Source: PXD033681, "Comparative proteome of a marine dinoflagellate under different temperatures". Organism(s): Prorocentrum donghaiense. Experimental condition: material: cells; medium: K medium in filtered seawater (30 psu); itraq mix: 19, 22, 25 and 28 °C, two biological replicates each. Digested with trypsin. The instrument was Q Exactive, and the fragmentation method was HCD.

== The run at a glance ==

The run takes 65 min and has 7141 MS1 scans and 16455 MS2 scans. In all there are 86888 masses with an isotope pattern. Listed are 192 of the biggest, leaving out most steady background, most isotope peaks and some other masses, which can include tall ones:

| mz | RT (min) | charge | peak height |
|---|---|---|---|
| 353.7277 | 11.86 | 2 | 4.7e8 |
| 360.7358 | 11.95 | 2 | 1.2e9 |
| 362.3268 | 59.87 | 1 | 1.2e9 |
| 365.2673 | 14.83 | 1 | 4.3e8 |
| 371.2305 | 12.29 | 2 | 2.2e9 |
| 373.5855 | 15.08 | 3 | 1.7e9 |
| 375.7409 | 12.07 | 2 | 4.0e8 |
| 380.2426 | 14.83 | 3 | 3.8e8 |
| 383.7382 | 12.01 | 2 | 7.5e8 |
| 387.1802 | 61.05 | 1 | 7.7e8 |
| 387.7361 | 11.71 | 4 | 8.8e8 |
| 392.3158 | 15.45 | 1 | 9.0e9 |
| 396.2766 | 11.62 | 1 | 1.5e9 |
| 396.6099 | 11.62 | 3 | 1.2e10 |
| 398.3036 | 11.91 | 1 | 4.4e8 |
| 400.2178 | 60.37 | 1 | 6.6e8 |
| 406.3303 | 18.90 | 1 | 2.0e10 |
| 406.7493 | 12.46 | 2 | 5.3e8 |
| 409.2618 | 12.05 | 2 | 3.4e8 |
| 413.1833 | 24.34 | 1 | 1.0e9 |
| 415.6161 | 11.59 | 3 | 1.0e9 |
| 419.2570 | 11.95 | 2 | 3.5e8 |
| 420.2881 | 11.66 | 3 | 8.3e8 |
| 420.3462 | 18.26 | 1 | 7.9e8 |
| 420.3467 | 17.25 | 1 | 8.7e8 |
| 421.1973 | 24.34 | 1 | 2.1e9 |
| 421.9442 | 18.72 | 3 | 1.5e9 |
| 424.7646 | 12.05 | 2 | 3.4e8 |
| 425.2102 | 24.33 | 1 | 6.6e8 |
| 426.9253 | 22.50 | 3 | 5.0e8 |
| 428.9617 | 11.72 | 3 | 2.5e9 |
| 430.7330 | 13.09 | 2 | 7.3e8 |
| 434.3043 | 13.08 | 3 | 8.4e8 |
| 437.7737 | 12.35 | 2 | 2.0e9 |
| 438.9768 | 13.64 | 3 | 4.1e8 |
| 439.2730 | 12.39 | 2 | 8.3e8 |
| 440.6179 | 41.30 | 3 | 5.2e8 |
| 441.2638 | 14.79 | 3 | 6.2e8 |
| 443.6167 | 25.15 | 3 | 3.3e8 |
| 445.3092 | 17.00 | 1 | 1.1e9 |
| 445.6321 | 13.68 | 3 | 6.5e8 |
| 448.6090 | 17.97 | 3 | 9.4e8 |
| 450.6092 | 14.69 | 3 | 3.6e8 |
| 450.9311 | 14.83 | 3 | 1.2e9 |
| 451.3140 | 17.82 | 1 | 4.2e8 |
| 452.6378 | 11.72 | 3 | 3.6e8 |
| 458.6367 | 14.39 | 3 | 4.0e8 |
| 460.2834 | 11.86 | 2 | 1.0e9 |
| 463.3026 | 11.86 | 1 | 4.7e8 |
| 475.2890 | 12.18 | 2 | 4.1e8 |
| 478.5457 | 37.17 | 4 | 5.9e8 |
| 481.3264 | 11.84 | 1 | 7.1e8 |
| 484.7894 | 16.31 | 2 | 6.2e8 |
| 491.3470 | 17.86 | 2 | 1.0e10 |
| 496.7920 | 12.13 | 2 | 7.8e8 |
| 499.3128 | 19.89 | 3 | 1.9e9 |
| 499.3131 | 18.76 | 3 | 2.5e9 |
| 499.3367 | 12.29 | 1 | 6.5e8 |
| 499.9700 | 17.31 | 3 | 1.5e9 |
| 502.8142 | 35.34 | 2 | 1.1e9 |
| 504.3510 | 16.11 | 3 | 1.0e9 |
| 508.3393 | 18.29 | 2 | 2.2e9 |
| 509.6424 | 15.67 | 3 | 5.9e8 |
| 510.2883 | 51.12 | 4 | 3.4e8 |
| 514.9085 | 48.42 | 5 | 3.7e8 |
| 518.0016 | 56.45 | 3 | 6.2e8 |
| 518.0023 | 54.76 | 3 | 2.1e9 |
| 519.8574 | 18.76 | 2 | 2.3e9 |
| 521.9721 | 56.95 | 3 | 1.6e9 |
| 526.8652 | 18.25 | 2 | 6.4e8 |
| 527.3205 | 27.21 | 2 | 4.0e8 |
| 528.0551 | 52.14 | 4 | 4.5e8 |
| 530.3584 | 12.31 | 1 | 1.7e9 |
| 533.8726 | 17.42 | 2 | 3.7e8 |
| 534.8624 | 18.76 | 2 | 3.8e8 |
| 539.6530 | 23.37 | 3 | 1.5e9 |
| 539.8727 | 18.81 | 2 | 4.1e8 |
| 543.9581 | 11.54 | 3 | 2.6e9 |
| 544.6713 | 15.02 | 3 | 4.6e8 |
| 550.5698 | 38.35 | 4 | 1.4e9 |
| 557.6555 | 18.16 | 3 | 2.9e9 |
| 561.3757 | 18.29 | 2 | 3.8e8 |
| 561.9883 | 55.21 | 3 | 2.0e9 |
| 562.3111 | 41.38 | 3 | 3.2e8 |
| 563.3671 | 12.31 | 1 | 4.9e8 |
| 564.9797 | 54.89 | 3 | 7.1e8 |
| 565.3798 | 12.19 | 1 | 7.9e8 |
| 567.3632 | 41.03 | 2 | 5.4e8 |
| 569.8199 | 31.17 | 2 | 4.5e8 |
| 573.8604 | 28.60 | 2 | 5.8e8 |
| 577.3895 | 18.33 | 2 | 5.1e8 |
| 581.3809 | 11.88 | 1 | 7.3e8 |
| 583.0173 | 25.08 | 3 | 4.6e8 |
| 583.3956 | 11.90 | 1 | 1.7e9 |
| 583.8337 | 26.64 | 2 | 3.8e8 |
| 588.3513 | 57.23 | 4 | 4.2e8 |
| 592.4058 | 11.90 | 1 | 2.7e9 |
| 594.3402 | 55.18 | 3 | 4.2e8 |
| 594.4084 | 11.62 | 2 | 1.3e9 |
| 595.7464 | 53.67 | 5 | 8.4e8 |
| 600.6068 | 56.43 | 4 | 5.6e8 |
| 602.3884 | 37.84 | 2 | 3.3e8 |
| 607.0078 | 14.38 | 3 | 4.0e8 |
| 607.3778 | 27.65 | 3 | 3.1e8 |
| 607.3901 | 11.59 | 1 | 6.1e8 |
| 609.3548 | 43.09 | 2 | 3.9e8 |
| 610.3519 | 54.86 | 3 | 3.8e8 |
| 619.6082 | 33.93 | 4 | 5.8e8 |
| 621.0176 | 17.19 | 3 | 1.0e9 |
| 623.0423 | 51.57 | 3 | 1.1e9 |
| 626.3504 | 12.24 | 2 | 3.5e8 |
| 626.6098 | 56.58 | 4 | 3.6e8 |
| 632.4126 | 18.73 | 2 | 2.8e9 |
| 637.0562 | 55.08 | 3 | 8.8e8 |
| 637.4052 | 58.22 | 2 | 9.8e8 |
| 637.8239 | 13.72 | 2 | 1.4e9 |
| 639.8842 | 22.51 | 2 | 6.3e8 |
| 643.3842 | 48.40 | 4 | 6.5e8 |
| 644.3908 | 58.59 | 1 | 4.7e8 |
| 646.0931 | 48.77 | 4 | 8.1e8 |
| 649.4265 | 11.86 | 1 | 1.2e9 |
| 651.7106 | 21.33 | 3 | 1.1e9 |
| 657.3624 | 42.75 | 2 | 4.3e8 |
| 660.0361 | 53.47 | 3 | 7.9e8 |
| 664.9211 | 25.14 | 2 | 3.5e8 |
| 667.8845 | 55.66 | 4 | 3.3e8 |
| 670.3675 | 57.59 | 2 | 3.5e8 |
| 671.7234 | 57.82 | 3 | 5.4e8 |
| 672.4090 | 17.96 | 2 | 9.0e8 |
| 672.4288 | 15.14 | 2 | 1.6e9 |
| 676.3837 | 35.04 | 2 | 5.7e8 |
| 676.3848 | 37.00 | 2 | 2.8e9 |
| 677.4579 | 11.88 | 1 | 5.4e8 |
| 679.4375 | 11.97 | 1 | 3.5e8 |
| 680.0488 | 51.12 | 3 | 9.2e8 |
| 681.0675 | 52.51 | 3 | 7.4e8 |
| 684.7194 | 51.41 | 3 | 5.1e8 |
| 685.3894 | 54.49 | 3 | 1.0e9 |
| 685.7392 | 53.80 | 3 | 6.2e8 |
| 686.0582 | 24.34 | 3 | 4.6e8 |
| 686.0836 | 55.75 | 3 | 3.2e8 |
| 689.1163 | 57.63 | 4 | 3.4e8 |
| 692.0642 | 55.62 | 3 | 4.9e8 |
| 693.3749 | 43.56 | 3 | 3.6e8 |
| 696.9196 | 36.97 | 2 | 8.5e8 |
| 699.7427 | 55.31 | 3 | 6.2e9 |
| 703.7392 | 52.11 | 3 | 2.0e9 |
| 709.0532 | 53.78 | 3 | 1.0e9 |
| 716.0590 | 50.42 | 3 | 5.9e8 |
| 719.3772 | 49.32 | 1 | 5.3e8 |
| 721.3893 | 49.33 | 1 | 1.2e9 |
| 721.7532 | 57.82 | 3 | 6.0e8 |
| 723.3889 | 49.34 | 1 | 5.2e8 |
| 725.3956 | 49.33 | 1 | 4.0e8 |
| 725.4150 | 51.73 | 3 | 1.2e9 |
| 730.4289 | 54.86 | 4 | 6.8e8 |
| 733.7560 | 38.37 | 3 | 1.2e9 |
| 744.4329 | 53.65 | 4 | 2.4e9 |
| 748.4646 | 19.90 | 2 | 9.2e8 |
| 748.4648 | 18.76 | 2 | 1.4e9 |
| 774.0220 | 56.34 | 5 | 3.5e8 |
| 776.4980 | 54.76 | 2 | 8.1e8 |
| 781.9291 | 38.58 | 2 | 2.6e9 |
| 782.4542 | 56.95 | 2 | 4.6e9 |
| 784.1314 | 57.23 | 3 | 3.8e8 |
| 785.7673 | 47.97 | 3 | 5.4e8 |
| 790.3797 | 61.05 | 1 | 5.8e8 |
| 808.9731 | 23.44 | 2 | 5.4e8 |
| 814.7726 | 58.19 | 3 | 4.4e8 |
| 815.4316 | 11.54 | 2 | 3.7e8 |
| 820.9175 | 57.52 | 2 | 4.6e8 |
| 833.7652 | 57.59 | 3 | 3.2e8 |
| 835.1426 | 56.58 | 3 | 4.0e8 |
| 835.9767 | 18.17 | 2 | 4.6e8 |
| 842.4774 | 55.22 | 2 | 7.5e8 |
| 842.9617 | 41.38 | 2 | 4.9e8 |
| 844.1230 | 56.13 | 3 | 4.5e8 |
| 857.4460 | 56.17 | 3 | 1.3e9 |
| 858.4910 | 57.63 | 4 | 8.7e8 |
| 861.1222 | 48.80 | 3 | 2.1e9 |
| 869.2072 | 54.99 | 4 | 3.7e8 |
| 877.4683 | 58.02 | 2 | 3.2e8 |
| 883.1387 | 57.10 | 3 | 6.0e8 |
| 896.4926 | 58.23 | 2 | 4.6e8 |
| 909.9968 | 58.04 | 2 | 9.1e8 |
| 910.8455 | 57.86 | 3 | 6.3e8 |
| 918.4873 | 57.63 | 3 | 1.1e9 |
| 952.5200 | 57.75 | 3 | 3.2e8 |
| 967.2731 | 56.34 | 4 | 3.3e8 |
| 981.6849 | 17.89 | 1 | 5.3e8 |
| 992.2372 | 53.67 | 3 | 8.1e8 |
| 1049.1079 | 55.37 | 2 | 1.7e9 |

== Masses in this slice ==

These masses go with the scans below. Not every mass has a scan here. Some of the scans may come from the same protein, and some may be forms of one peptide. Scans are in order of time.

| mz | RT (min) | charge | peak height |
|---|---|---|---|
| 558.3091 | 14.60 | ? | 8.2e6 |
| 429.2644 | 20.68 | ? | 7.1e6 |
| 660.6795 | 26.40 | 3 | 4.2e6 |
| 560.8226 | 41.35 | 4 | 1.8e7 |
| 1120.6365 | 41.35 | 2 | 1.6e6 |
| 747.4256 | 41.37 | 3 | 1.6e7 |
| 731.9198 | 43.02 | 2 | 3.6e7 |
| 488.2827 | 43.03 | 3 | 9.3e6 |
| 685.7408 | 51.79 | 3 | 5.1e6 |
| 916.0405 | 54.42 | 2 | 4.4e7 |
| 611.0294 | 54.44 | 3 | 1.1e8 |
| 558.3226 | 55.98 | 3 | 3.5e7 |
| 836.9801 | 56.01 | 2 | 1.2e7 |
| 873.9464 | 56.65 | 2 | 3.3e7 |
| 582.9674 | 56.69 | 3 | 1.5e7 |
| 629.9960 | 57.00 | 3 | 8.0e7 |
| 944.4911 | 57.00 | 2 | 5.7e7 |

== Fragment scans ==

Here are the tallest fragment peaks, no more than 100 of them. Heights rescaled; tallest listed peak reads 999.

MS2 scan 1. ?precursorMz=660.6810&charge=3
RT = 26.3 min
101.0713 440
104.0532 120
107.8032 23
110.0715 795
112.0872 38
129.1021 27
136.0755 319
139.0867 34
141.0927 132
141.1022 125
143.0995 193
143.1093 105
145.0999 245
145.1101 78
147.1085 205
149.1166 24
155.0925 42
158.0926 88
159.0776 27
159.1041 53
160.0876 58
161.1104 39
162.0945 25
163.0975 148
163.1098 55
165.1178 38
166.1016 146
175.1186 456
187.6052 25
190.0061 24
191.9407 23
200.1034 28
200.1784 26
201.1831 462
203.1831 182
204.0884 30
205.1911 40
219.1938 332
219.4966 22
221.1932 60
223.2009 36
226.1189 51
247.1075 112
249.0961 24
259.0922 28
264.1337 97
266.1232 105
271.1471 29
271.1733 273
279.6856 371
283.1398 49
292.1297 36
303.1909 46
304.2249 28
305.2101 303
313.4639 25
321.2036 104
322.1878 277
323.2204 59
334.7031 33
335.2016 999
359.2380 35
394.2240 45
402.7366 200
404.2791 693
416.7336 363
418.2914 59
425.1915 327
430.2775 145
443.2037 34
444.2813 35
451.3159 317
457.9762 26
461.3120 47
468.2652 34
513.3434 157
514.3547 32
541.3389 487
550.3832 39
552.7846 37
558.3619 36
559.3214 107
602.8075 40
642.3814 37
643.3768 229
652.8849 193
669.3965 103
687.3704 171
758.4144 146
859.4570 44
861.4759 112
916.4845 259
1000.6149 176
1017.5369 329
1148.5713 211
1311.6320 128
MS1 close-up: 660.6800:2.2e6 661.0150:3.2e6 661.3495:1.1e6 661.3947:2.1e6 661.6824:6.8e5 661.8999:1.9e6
Fragment assignments: 175.1186 is y1, 359.2380 is y3, 430.2775 is y4, 559.3214 is y5, 687.3704 is y6, 758.4144 is y7, 859.4570 is y8, 916.4845 is y9, 1017.5369 is y10, 1148.5713 is y11, 1311.6320 is y12, 404.2791 is b1, 541.3389 is b2, 271.1733 is b2(2+), 669.3965 is b3, 335.2016 is b3(2+), 416.7336 is b4(2+), 158.0926 is y1-NH3, 602.8075 is b8-H2O(2+), 513.3434 is a2, 159.0776 is int TG, 200.1034 is int AQ, 264.1337 is int QY-CO, 266.1232 is int HQ, 292.1297 is int QY, 101.0713 is immonium Q, 104.0532 is immonium M, 110.0715 is immonium H, 112.0872 is immonium R-NH3, 136.0755 is immonium Y, 305.2101 is intact tag
Proposed peptide: [iTRAQ8plex]-VHQYMTGTAQEAALR, 99%
Source protein: ATP-dependent transporter ycf16 (PCOR1329_LOCUS69617, A0ABN9WUV2, Prorocentrum cordatum)

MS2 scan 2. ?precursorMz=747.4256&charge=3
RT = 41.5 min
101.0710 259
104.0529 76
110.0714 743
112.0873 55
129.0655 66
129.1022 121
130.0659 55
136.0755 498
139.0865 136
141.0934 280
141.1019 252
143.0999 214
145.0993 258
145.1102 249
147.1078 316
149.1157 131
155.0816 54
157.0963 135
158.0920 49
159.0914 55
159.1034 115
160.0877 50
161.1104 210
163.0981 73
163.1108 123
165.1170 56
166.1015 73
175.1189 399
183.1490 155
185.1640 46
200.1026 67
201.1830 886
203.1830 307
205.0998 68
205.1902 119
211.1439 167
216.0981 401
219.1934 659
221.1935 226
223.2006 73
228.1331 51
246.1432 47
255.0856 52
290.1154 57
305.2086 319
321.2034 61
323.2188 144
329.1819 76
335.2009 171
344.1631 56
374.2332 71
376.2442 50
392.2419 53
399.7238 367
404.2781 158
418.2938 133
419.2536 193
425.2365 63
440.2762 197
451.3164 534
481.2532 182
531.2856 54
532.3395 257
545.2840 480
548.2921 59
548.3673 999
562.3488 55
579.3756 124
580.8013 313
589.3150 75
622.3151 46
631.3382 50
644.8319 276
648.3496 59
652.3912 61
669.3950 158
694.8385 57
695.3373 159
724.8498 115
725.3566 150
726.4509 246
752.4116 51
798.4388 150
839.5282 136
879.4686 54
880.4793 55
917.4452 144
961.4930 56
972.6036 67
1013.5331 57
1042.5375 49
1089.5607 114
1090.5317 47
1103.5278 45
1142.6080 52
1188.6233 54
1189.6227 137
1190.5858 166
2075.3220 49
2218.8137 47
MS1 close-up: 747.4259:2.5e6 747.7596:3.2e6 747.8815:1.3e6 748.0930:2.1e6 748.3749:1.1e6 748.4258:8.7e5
Fragment assignments: 451.3164 is y1, 579.3756 is y2, 726.4509 is y3, 839.5282 is y4, 419.2536 is b1, 532.3395 is b2, 669.3950 is b3, 335.2009 is b3(2+), 798.4388 is b4, 399.7238 is b4(2+), 961.4930 is b5, 481.2532 is b5(2+), 1089.5607 is b6, 545.2840 is b6(2+), 580.8013 is b7(2+), 644.8319 is b8(2+), 562.3488 is y2-NH3, 101.0710 is immonium Q, 110.0714 is immonium H, 136.0755 is immonium Y
Proposed peptide: [iTRAQ8plex]-NLHEYQAQIIFQK[iTRAQ8plex], 99%
Source protein: Succinate--CoA ligase [ADP-forming] subunit beta, mitochondrial (PCOR1329_LOCUS61974, A0ABN9VWU7, Prorocentrum cordatum)

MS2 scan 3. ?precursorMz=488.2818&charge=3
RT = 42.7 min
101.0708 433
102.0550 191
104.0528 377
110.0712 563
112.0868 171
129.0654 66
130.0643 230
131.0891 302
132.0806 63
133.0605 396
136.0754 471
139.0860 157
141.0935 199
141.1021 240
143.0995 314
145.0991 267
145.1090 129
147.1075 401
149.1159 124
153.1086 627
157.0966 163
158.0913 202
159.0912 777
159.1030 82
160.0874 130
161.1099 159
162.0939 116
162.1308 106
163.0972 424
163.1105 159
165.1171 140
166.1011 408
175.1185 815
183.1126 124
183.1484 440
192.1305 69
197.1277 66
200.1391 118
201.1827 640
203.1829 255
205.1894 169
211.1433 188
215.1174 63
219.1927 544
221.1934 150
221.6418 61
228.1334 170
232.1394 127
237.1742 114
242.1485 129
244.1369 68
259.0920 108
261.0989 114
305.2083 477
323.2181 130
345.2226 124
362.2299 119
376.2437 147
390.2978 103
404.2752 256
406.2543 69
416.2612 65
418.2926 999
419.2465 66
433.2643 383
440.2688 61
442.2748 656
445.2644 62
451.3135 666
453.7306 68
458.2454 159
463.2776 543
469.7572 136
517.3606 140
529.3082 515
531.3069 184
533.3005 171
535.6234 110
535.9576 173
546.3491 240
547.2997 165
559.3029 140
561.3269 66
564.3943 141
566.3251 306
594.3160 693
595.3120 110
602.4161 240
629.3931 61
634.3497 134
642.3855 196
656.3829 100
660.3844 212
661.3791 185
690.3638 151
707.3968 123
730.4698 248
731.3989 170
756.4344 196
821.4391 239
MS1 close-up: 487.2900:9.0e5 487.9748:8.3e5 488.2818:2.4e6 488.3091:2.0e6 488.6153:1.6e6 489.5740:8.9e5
Fragment assignments: 175.1185 is y1, 232.1394 is y2, 345.2226 is y3, 442.2748 is y4, 221.6418 is y4(2+), 529.3082 is y5, 642.3855 is y6, 756.4344 is y7, 406.2543 is b1, 463.2776 is b2, 594.3160 is b3, 707.3968 is b4, 821.4391 is b5, 158.0913 is y1-NH3, 215.1174 is y2-NH3, 445.2644 is b2-H2O, 566.3251 is a3, 104.0528 is immonium M, 112.0868 is immonium R-NH3, 305.2083 is intact tag
Proposed peptide: [iTRAQ8plex]-TGMINISPIGR, 99%
Source protein: Phosphomannomutase (PCOR1329_LOCUS83567, A0ABN9Y8Q8, Prorocentrum cordatum)

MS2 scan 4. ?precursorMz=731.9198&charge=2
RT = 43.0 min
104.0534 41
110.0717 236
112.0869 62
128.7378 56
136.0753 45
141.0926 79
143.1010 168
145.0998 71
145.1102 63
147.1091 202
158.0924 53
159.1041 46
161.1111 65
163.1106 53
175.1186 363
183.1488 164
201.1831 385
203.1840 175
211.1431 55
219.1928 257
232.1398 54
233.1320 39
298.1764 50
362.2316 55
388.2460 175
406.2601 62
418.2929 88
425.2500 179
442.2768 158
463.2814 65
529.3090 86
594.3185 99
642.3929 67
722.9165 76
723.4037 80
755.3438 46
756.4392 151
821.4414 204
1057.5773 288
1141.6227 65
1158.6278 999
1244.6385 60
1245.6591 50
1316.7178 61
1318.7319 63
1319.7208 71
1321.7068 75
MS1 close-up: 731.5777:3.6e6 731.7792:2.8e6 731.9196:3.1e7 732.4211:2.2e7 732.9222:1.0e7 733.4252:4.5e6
The same neutral mass as scan 3, at another charge and at about the same time. The peaks in common include that scan's b3, b5, y1, y2, y4, y5, y6 and y7.
Fragment assignments: 175.1186 is y1, 232.1398 is y2, 442.2768 is y4, 529.3090 is y5, 642.3929 is y6, 756.4392 is y7, 1057.5773 is y10, 406.2601 is b1, 463.2814 is b2, 594.3185 is b3, 821.4414 is b5, 158.0924 is y1-NH3, 425.2500 is y4-NH3, 722.9165 is parent-H2O(2+), 723.4037 is parent-NH3(2+), 298.1764 is int ISP, 104.0534 is immonium M, 112.0869 is immonium R-NH3
Proposed peptide: [iTRAQ8plex]-TGMINISPIGR, 99%
Source protein: Phosphomannomutase (PCOR1329_LOCUS83567, A0ABN9Y8Q8, Prorocentrum cordatum)

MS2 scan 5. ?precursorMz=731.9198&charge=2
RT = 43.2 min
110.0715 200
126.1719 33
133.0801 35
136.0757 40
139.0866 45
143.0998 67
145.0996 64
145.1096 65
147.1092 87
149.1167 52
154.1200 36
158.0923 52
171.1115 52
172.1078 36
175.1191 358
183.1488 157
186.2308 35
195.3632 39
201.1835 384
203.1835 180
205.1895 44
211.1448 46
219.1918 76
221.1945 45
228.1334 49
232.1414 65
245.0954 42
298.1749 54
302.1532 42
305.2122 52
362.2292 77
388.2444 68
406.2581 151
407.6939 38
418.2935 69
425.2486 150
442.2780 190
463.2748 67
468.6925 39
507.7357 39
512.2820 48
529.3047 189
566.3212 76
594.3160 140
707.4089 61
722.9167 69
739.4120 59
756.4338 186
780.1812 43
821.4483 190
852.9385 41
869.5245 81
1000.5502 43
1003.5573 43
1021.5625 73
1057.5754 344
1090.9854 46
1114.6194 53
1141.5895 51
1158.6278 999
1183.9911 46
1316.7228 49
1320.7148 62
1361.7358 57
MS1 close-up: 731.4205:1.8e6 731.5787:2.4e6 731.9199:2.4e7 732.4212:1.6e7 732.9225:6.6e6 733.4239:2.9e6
Same precursor as scan 4 and at about the same time. Shared peaks include scan 4's b3, b5, y1, y2, y4, y5, y7 and y10.
Fragment assignments: 175.1191 is y1, 232.1414 is y2, 442.2780 is y4, 529.3047 is y5, 756.4338 is y7, 869.5245 is y8, 1000.5502 is y9, 1057.5754 is y10, 406.2581 is b1, 463.2748 is b2, 594.3160 is b3, 707.4089 is b4, 821.4483 is b5, 1021.5625 is b7, 158.0923 is y1-NH3, 425.2486 is y4-NH3, 512.2820 is y5-NH3, 739.4120 is y7-NH3, 1003.5573 is b7-H2O, 566.3212 is a3, 722.9167 is parent-H2O(2+), 171.1115 is int IG, 183.1488 is int PI-CO, 211.1448 is int PI, 228.1334 is int IN, 298.1749 is int ISP, 302.1532 is int GMI, 305.2122 is intact tag
Proposed peptide: [iTRAQ8plex]-TGMINISPIGR, 99%
Source protein: Phosphomannomutase (PCOR1329_LOCUS83567, A0ABN9Y8Q8, Prorocentrum cordatum)

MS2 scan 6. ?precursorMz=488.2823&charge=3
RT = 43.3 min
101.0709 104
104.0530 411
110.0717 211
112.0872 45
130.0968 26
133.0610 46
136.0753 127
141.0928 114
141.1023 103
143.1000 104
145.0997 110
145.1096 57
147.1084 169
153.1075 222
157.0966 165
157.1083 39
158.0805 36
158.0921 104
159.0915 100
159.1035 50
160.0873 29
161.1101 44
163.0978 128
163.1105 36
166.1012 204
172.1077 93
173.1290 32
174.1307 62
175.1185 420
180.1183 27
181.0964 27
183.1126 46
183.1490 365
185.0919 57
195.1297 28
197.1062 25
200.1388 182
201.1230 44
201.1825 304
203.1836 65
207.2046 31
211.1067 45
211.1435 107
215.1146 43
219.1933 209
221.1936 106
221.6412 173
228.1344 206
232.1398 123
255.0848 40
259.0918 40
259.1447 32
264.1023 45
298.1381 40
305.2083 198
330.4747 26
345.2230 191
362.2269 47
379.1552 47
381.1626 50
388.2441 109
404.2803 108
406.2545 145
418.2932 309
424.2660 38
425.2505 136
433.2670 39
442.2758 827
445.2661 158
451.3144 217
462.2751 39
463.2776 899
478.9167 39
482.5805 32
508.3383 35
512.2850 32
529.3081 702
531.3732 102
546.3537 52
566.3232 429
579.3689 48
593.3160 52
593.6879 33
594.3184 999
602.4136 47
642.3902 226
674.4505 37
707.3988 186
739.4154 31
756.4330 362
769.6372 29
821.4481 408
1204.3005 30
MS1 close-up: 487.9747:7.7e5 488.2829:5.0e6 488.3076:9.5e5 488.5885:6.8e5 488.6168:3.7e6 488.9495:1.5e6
The same neutral mass as scan 4, at another charge and at about the same time. Recurring here: scan 4's b3, b5, y1, y2, y4, y5, y6 and y7.
Fragment assignments: 175.1185 is y1, 232.1398 is y2, 345.2230 is y3, 442.2758 is y4, 221.6412 is y4(2+), 529.3081 is y5, 642.3902 is y6, 756.4330 is y7, 406.2545 is b1, 463.2776 is b2, 594.3184 is b3, 707.3988 is b4, 821.4481 is b5, 157.1083 is y1-H2O, 158.0921 is y1-NH3, 215.1146 is y2-NH3, 424.2660 is y4-H2O, 425.2505 is y4-NH3, 512.2850 is y5-NH3, 445.2661 is b2-H2O, 566.3232 is a3, 157.0966 is int SP-CO, 173.1290 is int IS-CO, 183.1126 is int IS-H2O, 183.1490 is int PI-CO, 185.0919 is int SP, 200.1388 is int IN-CO, 201.1230 is int IS, 211.1435 is int PI, 228.1344 is int IN, 104.0530 is immonium M, 112.0872 is immonium R-NH3
Proposed peptide: [iTRAQ8plex]-TGMINISPIGR, 99%
Source protein: Phosphomannomutase (PCOR1329_LOCUS83567, A0ABN9Y8Q8, Prorocentrum cordatum)

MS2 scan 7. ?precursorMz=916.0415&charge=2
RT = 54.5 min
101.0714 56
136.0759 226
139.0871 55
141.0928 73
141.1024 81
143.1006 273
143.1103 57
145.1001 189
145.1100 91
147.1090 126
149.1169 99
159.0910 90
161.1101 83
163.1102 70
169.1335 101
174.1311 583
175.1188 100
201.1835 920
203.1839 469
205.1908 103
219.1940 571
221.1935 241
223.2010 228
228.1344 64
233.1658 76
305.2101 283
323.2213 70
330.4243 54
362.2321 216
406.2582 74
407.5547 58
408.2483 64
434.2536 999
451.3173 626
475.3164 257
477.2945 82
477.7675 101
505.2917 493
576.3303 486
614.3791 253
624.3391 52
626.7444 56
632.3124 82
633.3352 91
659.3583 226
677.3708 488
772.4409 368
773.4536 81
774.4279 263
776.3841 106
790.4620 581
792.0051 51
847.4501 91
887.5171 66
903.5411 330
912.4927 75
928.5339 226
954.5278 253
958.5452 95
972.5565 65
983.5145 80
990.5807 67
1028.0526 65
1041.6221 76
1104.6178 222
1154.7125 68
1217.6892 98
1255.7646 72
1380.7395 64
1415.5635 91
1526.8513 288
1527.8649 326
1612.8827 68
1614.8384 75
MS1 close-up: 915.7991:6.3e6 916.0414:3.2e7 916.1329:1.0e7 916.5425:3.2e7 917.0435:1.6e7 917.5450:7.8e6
Fragment assignments: 451.3173 is y1, 614.3791 is y2, 928.5339 is y5, 1041.6221 is y6, 1154.7125 is y7, 1255.7646 is y8, 434.2536 is b1, 505.2917 is b2, 576.3303 is b3, 677.3708 is b4, 790.4620 is b5, 903.5411 is b6, 990.5807 is b7, 1104.6178 is b8, 1217.6892 is b9, 659.3583 is b4-H2O, 772.4409 is b5-H2O, 972.5565 is b7-H2O, 406.2582 is a1, 477.2945 is a2, 228.1344 is int NL, 136.0759 is immonium Y, 305.2101 is intact tag
Proposed peptide: [iTRAQ8plex]-EAATLISNLYK[iTRAQ8plex], 40%; [iTRAQ8plex]-EATALISNLYK[iTRAQ8plex], 35%

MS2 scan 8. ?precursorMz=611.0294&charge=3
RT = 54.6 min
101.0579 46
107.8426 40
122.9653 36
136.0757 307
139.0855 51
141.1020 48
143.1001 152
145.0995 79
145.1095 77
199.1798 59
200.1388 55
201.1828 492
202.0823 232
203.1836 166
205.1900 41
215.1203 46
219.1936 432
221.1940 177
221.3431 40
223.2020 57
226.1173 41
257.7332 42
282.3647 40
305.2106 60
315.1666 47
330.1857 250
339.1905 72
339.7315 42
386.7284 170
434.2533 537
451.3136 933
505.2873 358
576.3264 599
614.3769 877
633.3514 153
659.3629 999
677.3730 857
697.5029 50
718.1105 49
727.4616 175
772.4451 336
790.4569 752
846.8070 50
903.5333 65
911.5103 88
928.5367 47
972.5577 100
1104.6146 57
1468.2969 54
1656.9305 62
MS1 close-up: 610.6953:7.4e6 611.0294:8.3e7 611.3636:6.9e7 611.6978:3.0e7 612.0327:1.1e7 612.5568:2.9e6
Fragment assignments: 451.3136 is y1, 614.3769 is y2, 727.4616 is y3, 928.5367 is y5, 434.2533 is b1, 505.2873 is b2, 677.3730 is b4, 790.4569 is b5, 903.5333 is b6, 1104.6146 is b8, 911.5103 is y5-NH3, 659.3629 is b4-H2O, 772.4451 is b5-H2O, 972.5577 is b7-H2O, 202.0823 is int SN, 315.1666 is int ISN, 136.0757 is immonium Y, 305.2106 is intact tag
Proposed peptide: [iTRAQ8plex]-EATALISNLYK[iTRAQ8plex], 75%; [iTRAQ8plex]-EAATLISNLYK[iTRAQ8plex], 20%
Source protein: Succinate--CoA ligase [ADP-forming] subunit beta, mitochondrial (PCOR1329_LOCUS61974, A0ABN9VWU7, Prorocentrum cordatum), if the peptide is right

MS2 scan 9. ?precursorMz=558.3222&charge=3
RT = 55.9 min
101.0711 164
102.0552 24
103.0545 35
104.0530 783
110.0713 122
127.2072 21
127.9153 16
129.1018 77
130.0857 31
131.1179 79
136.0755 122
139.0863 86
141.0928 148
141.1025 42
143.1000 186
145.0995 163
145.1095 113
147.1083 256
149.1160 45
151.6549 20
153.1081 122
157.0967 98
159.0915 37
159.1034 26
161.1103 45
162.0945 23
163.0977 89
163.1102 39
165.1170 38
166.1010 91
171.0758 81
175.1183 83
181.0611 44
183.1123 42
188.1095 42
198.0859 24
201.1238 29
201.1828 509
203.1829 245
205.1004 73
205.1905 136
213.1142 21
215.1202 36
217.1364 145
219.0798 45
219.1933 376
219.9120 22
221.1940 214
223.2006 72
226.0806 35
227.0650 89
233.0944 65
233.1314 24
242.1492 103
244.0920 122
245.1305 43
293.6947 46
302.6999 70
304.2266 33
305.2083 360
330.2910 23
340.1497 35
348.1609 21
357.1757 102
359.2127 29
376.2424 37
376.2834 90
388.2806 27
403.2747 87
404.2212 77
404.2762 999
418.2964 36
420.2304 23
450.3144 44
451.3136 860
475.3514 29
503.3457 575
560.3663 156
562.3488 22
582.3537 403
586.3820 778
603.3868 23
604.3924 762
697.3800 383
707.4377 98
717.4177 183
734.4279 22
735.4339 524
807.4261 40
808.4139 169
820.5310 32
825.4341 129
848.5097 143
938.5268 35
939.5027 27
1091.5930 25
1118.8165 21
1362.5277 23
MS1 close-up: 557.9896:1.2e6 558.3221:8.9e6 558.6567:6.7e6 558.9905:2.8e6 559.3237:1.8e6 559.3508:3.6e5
Fragment assignments: 451.3136 is y1, 582.3537 is y2, 697.3800 is y3, 825.4341 is y4, 938.5268 is y5, 404.2762 is b1, 503.3457 is b2, 604.3924 is b3, 735.4339 is b4, 848.5097 is b5, 1091.5930 is b7, 807.4261 is y4-H2O, 808.4139 is y4-NH3, 404.2212 is y4-H2O(2+), 586.3820 is b3-H2O, 717.4177 is b4-H2O, 376.2834 is a1, 475.3514 is a2, 707.4377 is a4, 183.1123 is int VT-H2O, 201.1238 is int VT, 205.1004 is int TM-CO, 217.1364 is int ML-CO, 233.0944 is int TM, 242.1492 is int LQ, 244.0920 is int QD, 245.1305 is int ML, 357.1757 is int LQD, 101.0711 is immonium Q, 104.0530 is immonium M, 305.2083 is intact tag
Proposed peptide: [iTRAQ8plex]-VVTMLQDMK[iTRAQ8plex], 99%
Source protein: Uncharacterized protein (PCOR1329_LOCUS78431, A0ABN9XSH0, Prorocentrum cordatum)

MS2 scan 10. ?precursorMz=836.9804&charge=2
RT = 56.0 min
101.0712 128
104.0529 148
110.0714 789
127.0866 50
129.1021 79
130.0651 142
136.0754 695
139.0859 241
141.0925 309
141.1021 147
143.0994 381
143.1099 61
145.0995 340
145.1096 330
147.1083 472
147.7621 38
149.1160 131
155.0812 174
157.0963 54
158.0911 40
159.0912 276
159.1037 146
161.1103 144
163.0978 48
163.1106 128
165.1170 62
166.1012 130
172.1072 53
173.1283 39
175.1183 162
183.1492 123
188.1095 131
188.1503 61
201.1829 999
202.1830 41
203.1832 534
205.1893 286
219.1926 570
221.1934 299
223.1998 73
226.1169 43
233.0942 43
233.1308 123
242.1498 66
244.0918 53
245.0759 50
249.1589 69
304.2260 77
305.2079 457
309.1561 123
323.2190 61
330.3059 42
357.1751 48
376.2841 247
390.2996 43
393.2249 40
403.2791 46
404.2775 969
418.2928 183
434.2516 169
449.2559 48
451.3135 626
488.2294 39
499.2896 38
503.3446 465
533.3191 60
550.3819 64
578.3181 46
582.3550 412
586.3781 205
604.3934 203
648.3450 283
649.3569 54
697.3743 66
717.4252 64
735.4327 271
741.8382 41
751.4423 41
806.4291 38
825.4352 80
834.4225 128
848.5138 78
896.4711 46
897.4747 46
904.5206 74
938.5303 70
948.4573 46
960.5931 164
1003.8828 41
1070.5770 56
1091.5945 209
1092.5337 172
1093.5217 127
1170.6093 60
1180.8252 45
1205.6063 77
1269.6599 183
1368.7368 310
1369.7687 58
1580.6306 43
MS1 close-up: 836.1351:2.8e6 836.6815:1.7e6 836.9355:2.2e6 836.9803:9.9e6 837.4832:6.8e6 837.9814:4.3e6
The same neutral mass as scan 9, in a different charge state and at about the same time. The peaks in common include scan 9's b4, b5, b7, y1, y2, y3, y4 and y5.
Fragment assignments: 451.3135 is y1, 582.3550 is y2, 697.3743 is y3, 825.4352 is y4, 938.5303 is y5, 1170.6093 is y7, 1269.6599 is y8, 404.2775 is b1, 503.3446 is b2, 604.3934 is b3, 735.4327 is b4, 848.5138 is b5, 1091.5945 is b7, 586.3781 is b3-H2O, 717.4252 is b4-H2O, 1205.6063 is b8-NH3, 376.2841 is a1, 357.1751 is int LQD, 101.0712 is immonium Q, 104.0529 is immonium M, 305.2079 is intact tag
Proposed peptide: [iTRAQ8plex]-VVTMLQDMK[iTRAQ8plex], 99%
Source protein: Uncharacterized protein (PCOR1329_LOCUS78431, A0ABN9XSH0, Prorocentrum cordatum)

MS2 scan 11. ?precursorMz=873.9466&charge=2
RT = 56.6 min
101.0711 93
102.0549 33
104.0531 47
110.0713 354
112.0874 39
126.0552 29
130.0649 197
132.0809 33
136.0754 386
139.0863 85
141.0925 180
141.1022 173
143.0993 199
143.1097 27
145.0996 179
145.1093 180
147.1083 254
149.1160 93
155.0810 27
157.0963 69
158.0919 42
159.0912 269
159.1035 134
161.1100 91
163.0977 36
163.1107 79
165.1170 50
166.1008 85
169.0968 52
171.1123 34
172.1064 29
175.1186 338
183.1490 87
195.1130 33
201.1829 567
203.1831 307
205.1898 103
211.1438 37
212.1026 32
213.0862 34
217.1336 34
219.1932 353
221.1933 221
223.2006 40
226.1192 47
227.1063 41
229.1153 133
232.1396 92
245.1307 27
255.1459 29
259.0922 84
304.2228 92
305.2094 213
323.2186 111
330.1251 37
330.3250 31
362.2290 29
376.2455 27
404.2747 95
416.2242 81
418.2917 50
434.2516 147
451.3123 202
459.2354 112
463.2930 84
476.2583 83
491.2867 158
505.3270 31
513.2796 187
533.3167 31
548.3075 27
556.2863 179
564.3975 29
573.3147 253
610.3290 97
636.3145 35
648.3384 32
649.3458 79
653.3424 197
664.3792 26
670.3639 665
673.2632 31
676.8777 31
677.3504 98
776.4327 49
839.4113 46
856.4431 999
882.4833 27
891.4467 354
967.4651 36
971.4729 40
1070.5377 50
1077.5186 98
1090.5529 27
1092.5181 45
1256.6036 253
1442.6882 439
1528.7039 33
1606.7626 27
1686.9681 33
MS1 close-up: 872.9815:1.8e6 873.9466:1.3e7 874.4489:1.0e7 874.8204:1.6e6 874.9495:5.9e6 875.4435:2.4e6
Fragment assignments: 175.1186 is y1, 232.1396 is y2, 476.2583 is y4, 573.3147 is y5, 670.3639 is y6, 856.4431 is y7, 971.4729 is y8, 1070.5377 is y9, 1256.6036 is y11, 491.2867 is b1, 548.3075 is b2, 677.3504 is b3, 776.4327 is b4, 891.4467 is b5, 1077.5186 is b6, 158.0919 is y1-NH3, 459.2354 is y4-NH3, 556.2863 is y5-NH3, 653.3424 is y6-NH3, 839.4113 is y7-NH3, 463.2930 is a1, 102.0549 is immonium E, 112.0874 is immonium R-NH3, 159.0912 is immonium W, 305.2094 is intact tag
Proposed peptide: [iTRAQ8plex]-WGEVDWPPPFGR, 99%
Source protein: ATP-citrate synthase (PCOR1329_LOCUS11703, A0ABN9QJ18, Prorocentrum cordatum)

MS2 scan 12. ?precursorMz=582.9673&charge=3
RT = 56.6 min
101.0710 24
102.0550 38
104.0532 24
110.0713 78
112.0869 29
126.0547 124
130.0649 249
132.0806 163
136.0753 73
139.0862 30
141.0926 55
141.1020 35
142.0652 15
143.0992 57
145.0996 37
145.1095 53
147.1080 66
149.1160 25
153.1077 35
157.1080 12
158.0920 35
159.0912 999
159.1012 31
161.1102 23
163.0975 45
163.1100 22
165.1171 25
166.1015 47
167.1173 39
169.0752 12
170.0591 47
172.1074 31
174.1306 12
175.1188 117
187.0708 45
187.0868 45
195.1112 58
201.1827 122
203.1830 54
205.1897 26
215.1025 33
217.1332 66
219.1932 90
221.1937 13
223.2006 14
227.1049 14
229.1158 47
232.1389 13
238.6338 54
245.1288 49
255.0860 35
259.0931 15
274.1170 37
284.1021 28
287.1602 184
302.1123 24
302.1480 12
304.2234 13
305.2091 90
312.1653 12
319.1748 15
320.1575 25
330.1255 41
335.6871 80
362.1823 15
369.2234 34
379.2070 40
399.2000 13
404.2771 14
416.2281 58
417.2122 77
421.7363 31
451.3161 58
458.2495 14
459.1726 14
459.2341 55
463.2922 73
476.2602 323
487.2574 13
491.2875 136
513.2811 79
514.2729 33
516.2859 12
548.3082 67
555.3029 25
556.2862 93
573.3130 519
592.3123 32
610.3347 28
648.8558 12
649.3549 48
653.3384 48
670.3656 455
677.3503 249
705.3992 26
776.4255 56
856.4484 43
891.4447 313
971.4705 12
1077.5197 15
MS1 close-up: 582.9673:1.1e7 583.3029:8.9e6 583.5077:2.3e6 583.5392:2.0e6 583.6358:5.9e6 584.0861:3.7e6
The same neutral mass as scan 11, at another charge and at about the same time. Recurring here: scan 11's b6, y1, y2, y4, y5, y6, y7 and y8.
Fragment assignments: 175.1188 is y1, 232.1389 is y2, 379.2070 is y3, 476.2602 is y4, 238.6338 is y4(2+), 573.3130 is y5, 287.1602 is y5(2+), 670.3656 is y6, 335.6871 is y6(2+), 856.4484 is y7, 971.4705 is y8, 491.2875 is b1, 548.3082 is b2, 677.3503 is b3, 776.4255 is b4, 891.4447 is b5, 1077.5197 is b6, 157.1080 is y1-H2O, 158.0920 is y1-NH3, 362.1823 is y3-NH3, 458.2495 is y4-H2O, 459.2341 is y4-NH3, 556.2862 is y5-NH3, 653.3384 is y6-NH3, 463.2922 is a1, 649.3549 is a3, 167.1173 is int PP-CO, 187.0708 is int GE, 195.1112 is int PP, 215.1025 is int VD, 217.1332 is int PF-CO, 229.1158 is int EV, 245.1288 is int PF, 274.1170 is int DW-CO, 302.1123 is int DW, 302.1480 is int PFG, 399.2000 is int PPFG, 102.0550 is immonium E, 112.0869 is immonium R-NH3, 159.0912 is immonium W, 305.2091 is intact tag
Proposed peptide: [iTRAQ8plex]-WGEVDWPPPFGR, 99%
Source protein: ATP-citrate synthase (PCOR1329_LOCUS11703, A0ABN9QJ18, Prorocentrum cordatum)

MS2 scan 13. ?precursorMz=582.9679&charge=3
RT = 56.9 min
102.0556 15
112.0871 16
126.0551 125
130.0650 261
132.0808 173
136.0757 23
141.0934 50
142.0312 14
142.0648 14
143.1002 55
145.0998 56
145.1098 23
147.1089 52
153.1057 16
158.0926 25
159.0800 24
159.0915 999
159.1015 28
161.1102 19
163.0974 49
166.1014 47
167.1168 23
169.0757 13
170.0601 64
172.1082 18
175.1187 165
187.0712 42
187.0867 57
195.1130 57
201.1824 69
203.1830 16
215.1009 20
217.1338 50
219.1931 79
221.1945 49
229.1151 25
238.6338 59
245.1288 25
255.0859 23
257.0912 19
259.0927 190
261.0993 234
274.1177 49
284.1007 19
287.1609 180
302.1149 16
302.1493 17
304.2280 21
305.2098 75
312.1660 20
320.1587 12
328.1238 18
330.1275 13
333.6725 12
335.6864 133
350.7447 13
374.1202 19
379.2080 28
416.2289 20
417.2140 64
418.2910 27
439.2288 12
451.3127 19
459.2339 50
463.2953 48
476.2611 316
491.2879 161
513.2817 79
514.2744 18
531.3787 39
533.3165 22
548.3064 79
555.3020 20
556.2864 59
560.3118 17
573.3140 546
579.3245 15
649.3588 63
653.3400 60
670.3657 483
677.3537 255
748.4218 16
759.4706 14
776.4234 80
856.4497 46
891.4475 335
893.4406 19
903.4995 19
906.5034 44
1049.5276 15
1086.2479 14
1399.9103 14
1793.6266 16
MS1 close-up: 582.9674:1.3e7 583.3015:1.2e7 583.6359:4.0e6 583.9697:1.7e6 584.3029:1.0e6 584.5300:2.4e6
Same precursor as scan 12 and at about the same time. Recurring here: that scan's y3, y4, y4(2+), y5, y5(2+), y6, y6(2+) and y7.
Fragment assignments: 175.1187 is y1, 379.2080 is y3, 476.2611 is y4, 238.6338 is y4(2+), 573.3140 is y5, 287.1609 is y5(2+), 670.3657 is y6, 335.6864 is y6(2+), 856.4497 is y7, 491.2879 is b1, 548.3064 is b2, 677.3537 is b3, 776.4234 is b4, 891.4475 is b5, 158.0926 is y1-NH3, 459.2339 is y4-NH3, 556.2864 is y5-NH3, 653.3400 is y6-NH3, 463.2953 is a1, 649.3588 is a3, 167.1168 is int PP-CO, 187.0712 is int GE, 195.1130 is int PP, 215.1009 is int VD, 217.1338 is int PF-CO, 245.1288 is int PF, 274.1177 is int DW-CO, 302.1149 is int DW, 302.1493 is int PFG, 102.0556 is immonium E, 112.0871 is immonium R-NH3, 159.0915 is immonium W, 305.2098 is intact tag
Proposed peptide: [iTRAQ8plex]-WGEVDWPPPFGR, 99%
Source protein: ATP-citrate synthase (PCOR1329_LOCUS11703, A0ABN9QJ18, Prorocentrum cordatum)

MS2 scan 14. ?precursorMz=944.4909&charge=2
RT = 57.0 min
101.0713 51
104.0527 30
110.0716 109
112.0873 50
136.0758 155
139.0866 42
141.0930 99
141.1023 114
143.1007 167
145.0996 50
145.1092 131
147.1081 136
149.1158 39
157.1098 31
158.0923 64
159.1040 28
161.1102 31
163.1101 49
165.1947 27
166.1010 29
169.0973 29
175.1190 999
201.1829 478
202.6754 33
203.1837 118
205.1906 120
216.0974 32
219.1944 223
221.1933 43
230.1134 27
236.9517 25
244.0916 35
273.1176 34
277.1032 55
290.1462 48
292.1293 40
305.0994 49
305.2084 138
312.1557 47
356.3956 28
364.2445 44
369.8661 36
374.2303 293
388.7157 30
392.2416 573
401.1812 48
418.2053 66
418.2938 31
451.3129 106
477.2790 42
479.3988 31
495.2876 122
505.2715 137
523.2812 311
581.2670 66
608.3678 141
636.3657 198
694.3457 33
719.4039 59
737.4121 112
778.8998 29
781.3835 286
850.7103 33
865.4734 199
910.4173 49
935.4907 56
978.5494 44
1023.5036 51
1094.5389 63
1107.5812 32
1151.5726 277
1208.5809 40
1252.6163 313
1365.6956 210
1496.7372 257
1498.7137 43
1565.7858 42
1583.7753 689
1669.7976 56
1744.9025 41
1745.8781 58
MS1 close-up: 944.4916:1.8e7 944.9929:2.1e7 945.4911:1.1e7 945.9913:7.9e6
Fragment assignments: 175.1190 is y1, 290.1462 is y2, 418.2053 is y3, 581.2670 is y4, 694.3457 is y5, 781.3835 is y6, 910.4173 is y7, 1023.5036 is y8, 1094.5389 is y9, 1151.5726 is y10, 1252.6163 is y11, 1365.6956 is y12, 1496.7372 is y13, 392.2416 is b1, 523.2812 is b2, 636.3657 is b3, 737.4121 is b4, 865.4734 is b6, 978.5494 is b7, 1107.5812 is b8, 158.0923 is y1-NH3, 273.1176 is y2-NH3, 401.1812 is y3-NH3, 505.2715 is b2-H2O, 719.4039 is b4-H2O, 364.2445 is a1, 495.2876 is a2, 608.3678 is a3, 935.4907 is parent-H2O(2+), 216.0974 is int QD-CO, 230.1134 is int TGA, 244.0916 is int QD, 292.1293 is int YQ, 101.0713 is immonium Q, 104.0527 is immonium M, 112.0873 is immonium R-NH3, 136.0758 is immonium Y, 305.2084 is intact tag
Proposed peptide: [iTRAQ8plex]-SMLTGALESLYQDR, 99%
Source protein: DUF7602 domain-containing protein (PCOR1329_LOCUS45130, A0ABN9U5U5, Prorocentrum cordatum)

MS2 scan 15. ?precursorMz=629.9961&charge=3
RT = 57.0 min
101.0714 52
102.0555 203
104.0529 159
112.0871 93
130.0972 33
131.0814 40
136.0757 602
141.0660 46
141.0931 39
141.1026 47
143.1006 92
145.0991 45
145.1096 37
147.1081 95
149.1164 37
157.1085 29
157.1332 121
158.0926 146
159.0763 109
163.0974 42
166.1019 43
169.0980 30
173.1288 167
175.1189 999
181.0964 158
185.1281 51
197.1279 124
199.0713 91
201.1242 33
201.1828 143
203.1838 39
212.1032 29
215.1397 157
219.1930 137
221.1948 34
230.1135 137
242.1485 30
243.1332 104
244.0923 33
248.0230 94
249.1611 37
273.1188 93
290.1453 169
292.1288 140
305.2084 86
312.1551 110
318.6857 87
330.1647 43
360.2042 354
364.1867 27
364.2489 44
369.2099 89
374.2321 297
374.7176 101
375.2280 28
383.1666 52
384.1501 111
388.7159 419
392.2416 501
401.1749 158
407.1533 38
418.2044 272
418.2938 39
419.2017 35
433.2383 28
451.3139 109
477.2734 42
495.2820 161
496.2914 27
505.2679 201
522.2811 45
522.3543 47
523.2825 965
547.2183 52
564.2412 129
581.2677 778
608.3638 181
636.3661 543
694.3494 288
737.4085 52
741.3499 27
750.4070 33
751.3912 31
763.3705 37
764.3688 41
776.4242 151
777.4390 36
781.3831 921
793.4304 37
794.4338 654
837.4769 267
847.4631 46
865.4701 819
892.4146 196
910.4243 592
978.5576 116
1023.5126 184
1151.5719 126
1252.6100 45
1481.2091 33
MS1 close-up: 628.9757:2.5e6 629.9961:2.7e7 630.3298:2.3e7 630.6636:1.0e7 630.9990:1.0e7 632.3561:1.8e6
Same neutral mass as scan 14, in a different charge state and at about the same time. Shared peaks include scan 14's y3, y4, y5, y6, y7, y8, y10 and y11.
Fragment assignments: 175.1189 is y1, 290.1453 is y2, 418.2044 is y3, 581.2677 is y4, 694.3494 is y5, 781.3831 is y6, 910.4243 is y7, 1023.5126 is y8, 1151.5719 is y10, 1252.6100 is y11, 392.2416 is b1, 523.2825 is b2, 636.3661 is b3, 737.4085 is b4, 794.4338 is b5, 865.4701 is b6, 978.5576 is b7, 157.1085 is y1-H2O, 158.0926 is y1-NH3, 273.1188 is y2-NH3, 401.1749 is y3-NH3, 564.2412 is y4-NH3, 763.3705 is y6-H2O, 892.4146 is y7-H2O, 505.2679 is b2-H2O, 776.4242 is b5-H2O, 847.4631 is b6-H2O, 364.2489 is a1, 495.2820 is a2, 608.3638 is a3, 837.4769 is a6, 131.0814 is int TG-CO, 141.0660 is int TG-H2O, 157.1332 is int AL-CO, 159.0763 is int TG, 173.1288 is int SL-CO, 185.1281 is int AL, 197.1279 is int LT-H2O, 201.1242 is int SL, 212.1032 is int TGA-H2O, 215.1397 is int LT, 230.1135 is int TGA, 242.1485 is int GAL, 243.1332 is int LE, 244.0923 is int QD, 292.1288 is int YQ, 312.1551 is int LES-H2O, 330.1647 is int LES, 364.1867 is int SLY, 407.1533 is int YQD, 101.0714 is immonium Q, 102.0555 is immonium E, 104.0529 is immonium M, 112.0871 is immonium R-NH3, 136.0757 is immonium Y
Proposed peptide: [iTRAQ8plex]-SMLTGALESLYQDR, 99%
Source protein: DUF7602 domain-containing protein (PCOR1329_LOCUS45130, A0ABN9U5U5, Prorocentrum cordatum)

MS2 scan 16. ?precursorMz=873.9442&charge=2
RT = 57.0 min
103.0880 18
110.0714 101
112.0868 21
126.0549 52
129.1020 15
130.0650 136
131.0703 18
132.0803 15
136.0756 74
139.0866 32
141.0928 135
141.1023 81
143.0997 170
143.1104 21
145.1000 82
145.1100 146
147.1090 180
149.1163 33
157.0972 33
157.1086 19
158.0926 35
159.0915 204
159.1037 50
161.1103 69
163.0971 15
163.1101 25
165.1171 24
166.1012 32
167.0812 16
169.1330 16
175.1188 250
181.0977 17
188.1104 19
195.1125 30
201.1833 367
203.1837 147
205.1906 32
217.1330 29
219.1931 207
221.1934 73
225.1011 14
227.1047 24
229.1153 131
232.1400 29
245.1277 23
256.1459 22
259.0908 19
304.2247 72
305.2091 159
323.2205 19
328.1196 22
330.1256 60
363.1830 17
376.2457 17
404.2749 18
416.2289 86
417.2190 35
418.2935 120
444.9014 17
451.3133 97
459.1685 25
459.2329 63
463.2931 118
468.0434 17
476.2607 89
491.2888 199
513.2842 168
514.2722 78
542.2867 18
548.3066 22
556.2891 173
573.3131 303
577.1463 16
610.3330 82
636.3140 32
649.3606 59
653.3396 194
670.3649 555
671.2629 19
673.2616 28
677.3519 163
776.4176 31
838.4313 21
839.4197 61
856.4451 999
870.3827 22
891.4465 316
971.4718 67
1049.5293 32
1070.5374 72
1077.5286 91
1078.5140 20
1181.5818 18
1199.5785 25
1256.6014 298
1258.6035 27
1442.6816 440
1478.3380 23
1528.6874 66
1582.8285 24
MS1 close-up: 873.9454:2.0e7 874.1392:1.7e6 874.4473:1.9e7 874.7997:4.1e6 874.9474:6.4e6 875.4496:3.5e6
The same precursor as scan 11 and at about the same time. Recurring here: scan 11's y2, y4, y5, y6, y7, y8, y9 and y11.
Fragment assignments: 175.1188 is y1, 232.1400 is y2, 476.2607 is y4, 573.3131 is y5, 670.3649 is y6, 856.4451 is y7, 971.4718 is y8, 1070.5374 is y9, 1199.5785 is y10, 1256.6014 is y11, 491.2888 is b1, 548.3066 is b2, 677.3519 is b3, 776.4176 is b4, 891.4465 is b5, 1077.5286 is b6, 157.1086 is y1-H2O, 158.0926 is y1-NH3, 459.2329 is y4-NH3, 556.2891 is y5-NH3, 653.3396 is y6-NH3, 839.4197 is y7-NH3, 1181.5818 is y10-H2O, 463.2931 is a1, 649.3606 is a3, 1049.5293 is a6, 195.1125 is int PP, 217.1330 is int PF-CO, 229.1153 is int EV, 245.1277 is int PF, 112.0868 is immonium R-NH3, 159.0915 is immonium W, 305.2091 is intact tag
Proposed peptide: [iTRAQ8plex]-WGEVDWPPPFGR, 99%
Source protein: ATP-citrate synthase (PCOR1329_LOCUS11703, A0ABN9QJ18, Prorocentrum cordatum)

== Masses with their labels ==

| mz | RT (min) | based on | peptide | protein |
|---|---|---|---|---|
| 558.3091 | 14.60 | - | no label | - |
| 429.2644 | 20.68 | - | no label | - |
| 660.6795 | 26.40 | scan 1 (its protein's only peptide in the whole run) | [iTRAQ8plex]-VHQYMTGTAQEAALR | ATP-dependent transporter ycf16 (A0ABN9WUV2) (rests on one peptide) |
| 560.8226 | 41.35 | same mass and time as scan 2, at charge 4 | [iTRAQ8plex]-NLHEYQAQIIFQK[iTRAQ8plex] | Succinate--CoA ligase [ADP-forming] subunit beta, mitochondrial (A0ABN9VWU7) |
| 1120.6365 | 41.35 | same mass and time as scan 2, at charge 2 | [iTRAQ8plex]-NLHEYQAQIIFQK[iTRAQ8plex] | Succinate--CoA ligase [ADP-forming] subunit beta, mitochondrial (A0ABN9VWU7) |
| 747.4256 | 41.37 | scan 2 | [iTRAQ8plex]-NLHEYQAQIIFQK[iTRAQ8plex] | Succinate--CoA ligase [ADP-forming] subunit beta, mitochondrial (A0ABN9VWU7) |
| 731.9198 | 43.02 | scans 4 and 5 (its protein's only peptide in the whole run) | [iTRAQ8plex]-TGMINISPIGR | Phosphomannomutase (A0ABN9Y8Q8) (rests on one peptide) |
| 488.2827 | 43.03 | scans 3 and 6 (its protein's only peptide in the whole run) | [iTRAQ8plex]-TGMINISPIGR | Phosphomannomutase (A0ABN9Y8Q8) (rests on one peptide) |
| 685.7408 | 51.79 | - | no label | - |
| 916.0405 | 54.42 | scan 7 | [iTRAQ8plex]-EAATLISNLYK[iTRAQ8plex] (only a guess) | - |
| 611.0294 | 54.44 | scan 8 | [iTRAQ8plex]-EATALISNLYK[iTRAQ8plex] (uncertain) | Succinate--CoA ligase [ADP-forming] subunit beta, mitochondrial (A0ABN9VWU7), if the peptide is right |
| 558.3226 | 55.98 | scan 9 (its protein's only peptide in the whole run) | [iTRAQ8plex]-VVTMLQDMK[iTRAQ8plex] | Uncharacterized protein (A0ABN9XSH0) (rests on one peptide) |
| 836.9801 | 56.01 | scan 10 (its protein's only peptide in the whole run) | [iTRAQ8plex]-VVTMLQDMK[iTRAQ8plex] | Uncharacterized protein (A0ABN9XSH0) (rests on one peptide) |
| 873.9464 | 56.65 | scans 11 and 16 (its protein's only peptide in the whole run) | [iTRAQ8plex]-WGEVDWPPPFGR | ATP-citrate synthase (A0ABN9QJ18) (rests on one peptide) |
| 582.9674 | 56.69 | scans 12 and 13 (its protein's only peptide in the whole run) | [iTRAQ8plex]-WGEVDWPPPFGR | ATP-citrate synthase (A0ABN9QJ18) (rests on one peptide) |
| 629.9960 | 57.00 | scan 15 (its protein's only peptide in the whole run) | [iTRAQ8plex]-SMLTGALESLYQDR | DUF7602 domain-containing protein (A0ABN9U5U5) (rests on one peptide) |
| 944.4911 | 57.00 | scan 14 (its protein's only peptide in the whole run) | [iTRAQ8plex]-SMLTGALESLYQDR | DUF7602 domain-containing protein (A0ABN9U5U5) (rests on one peptide) |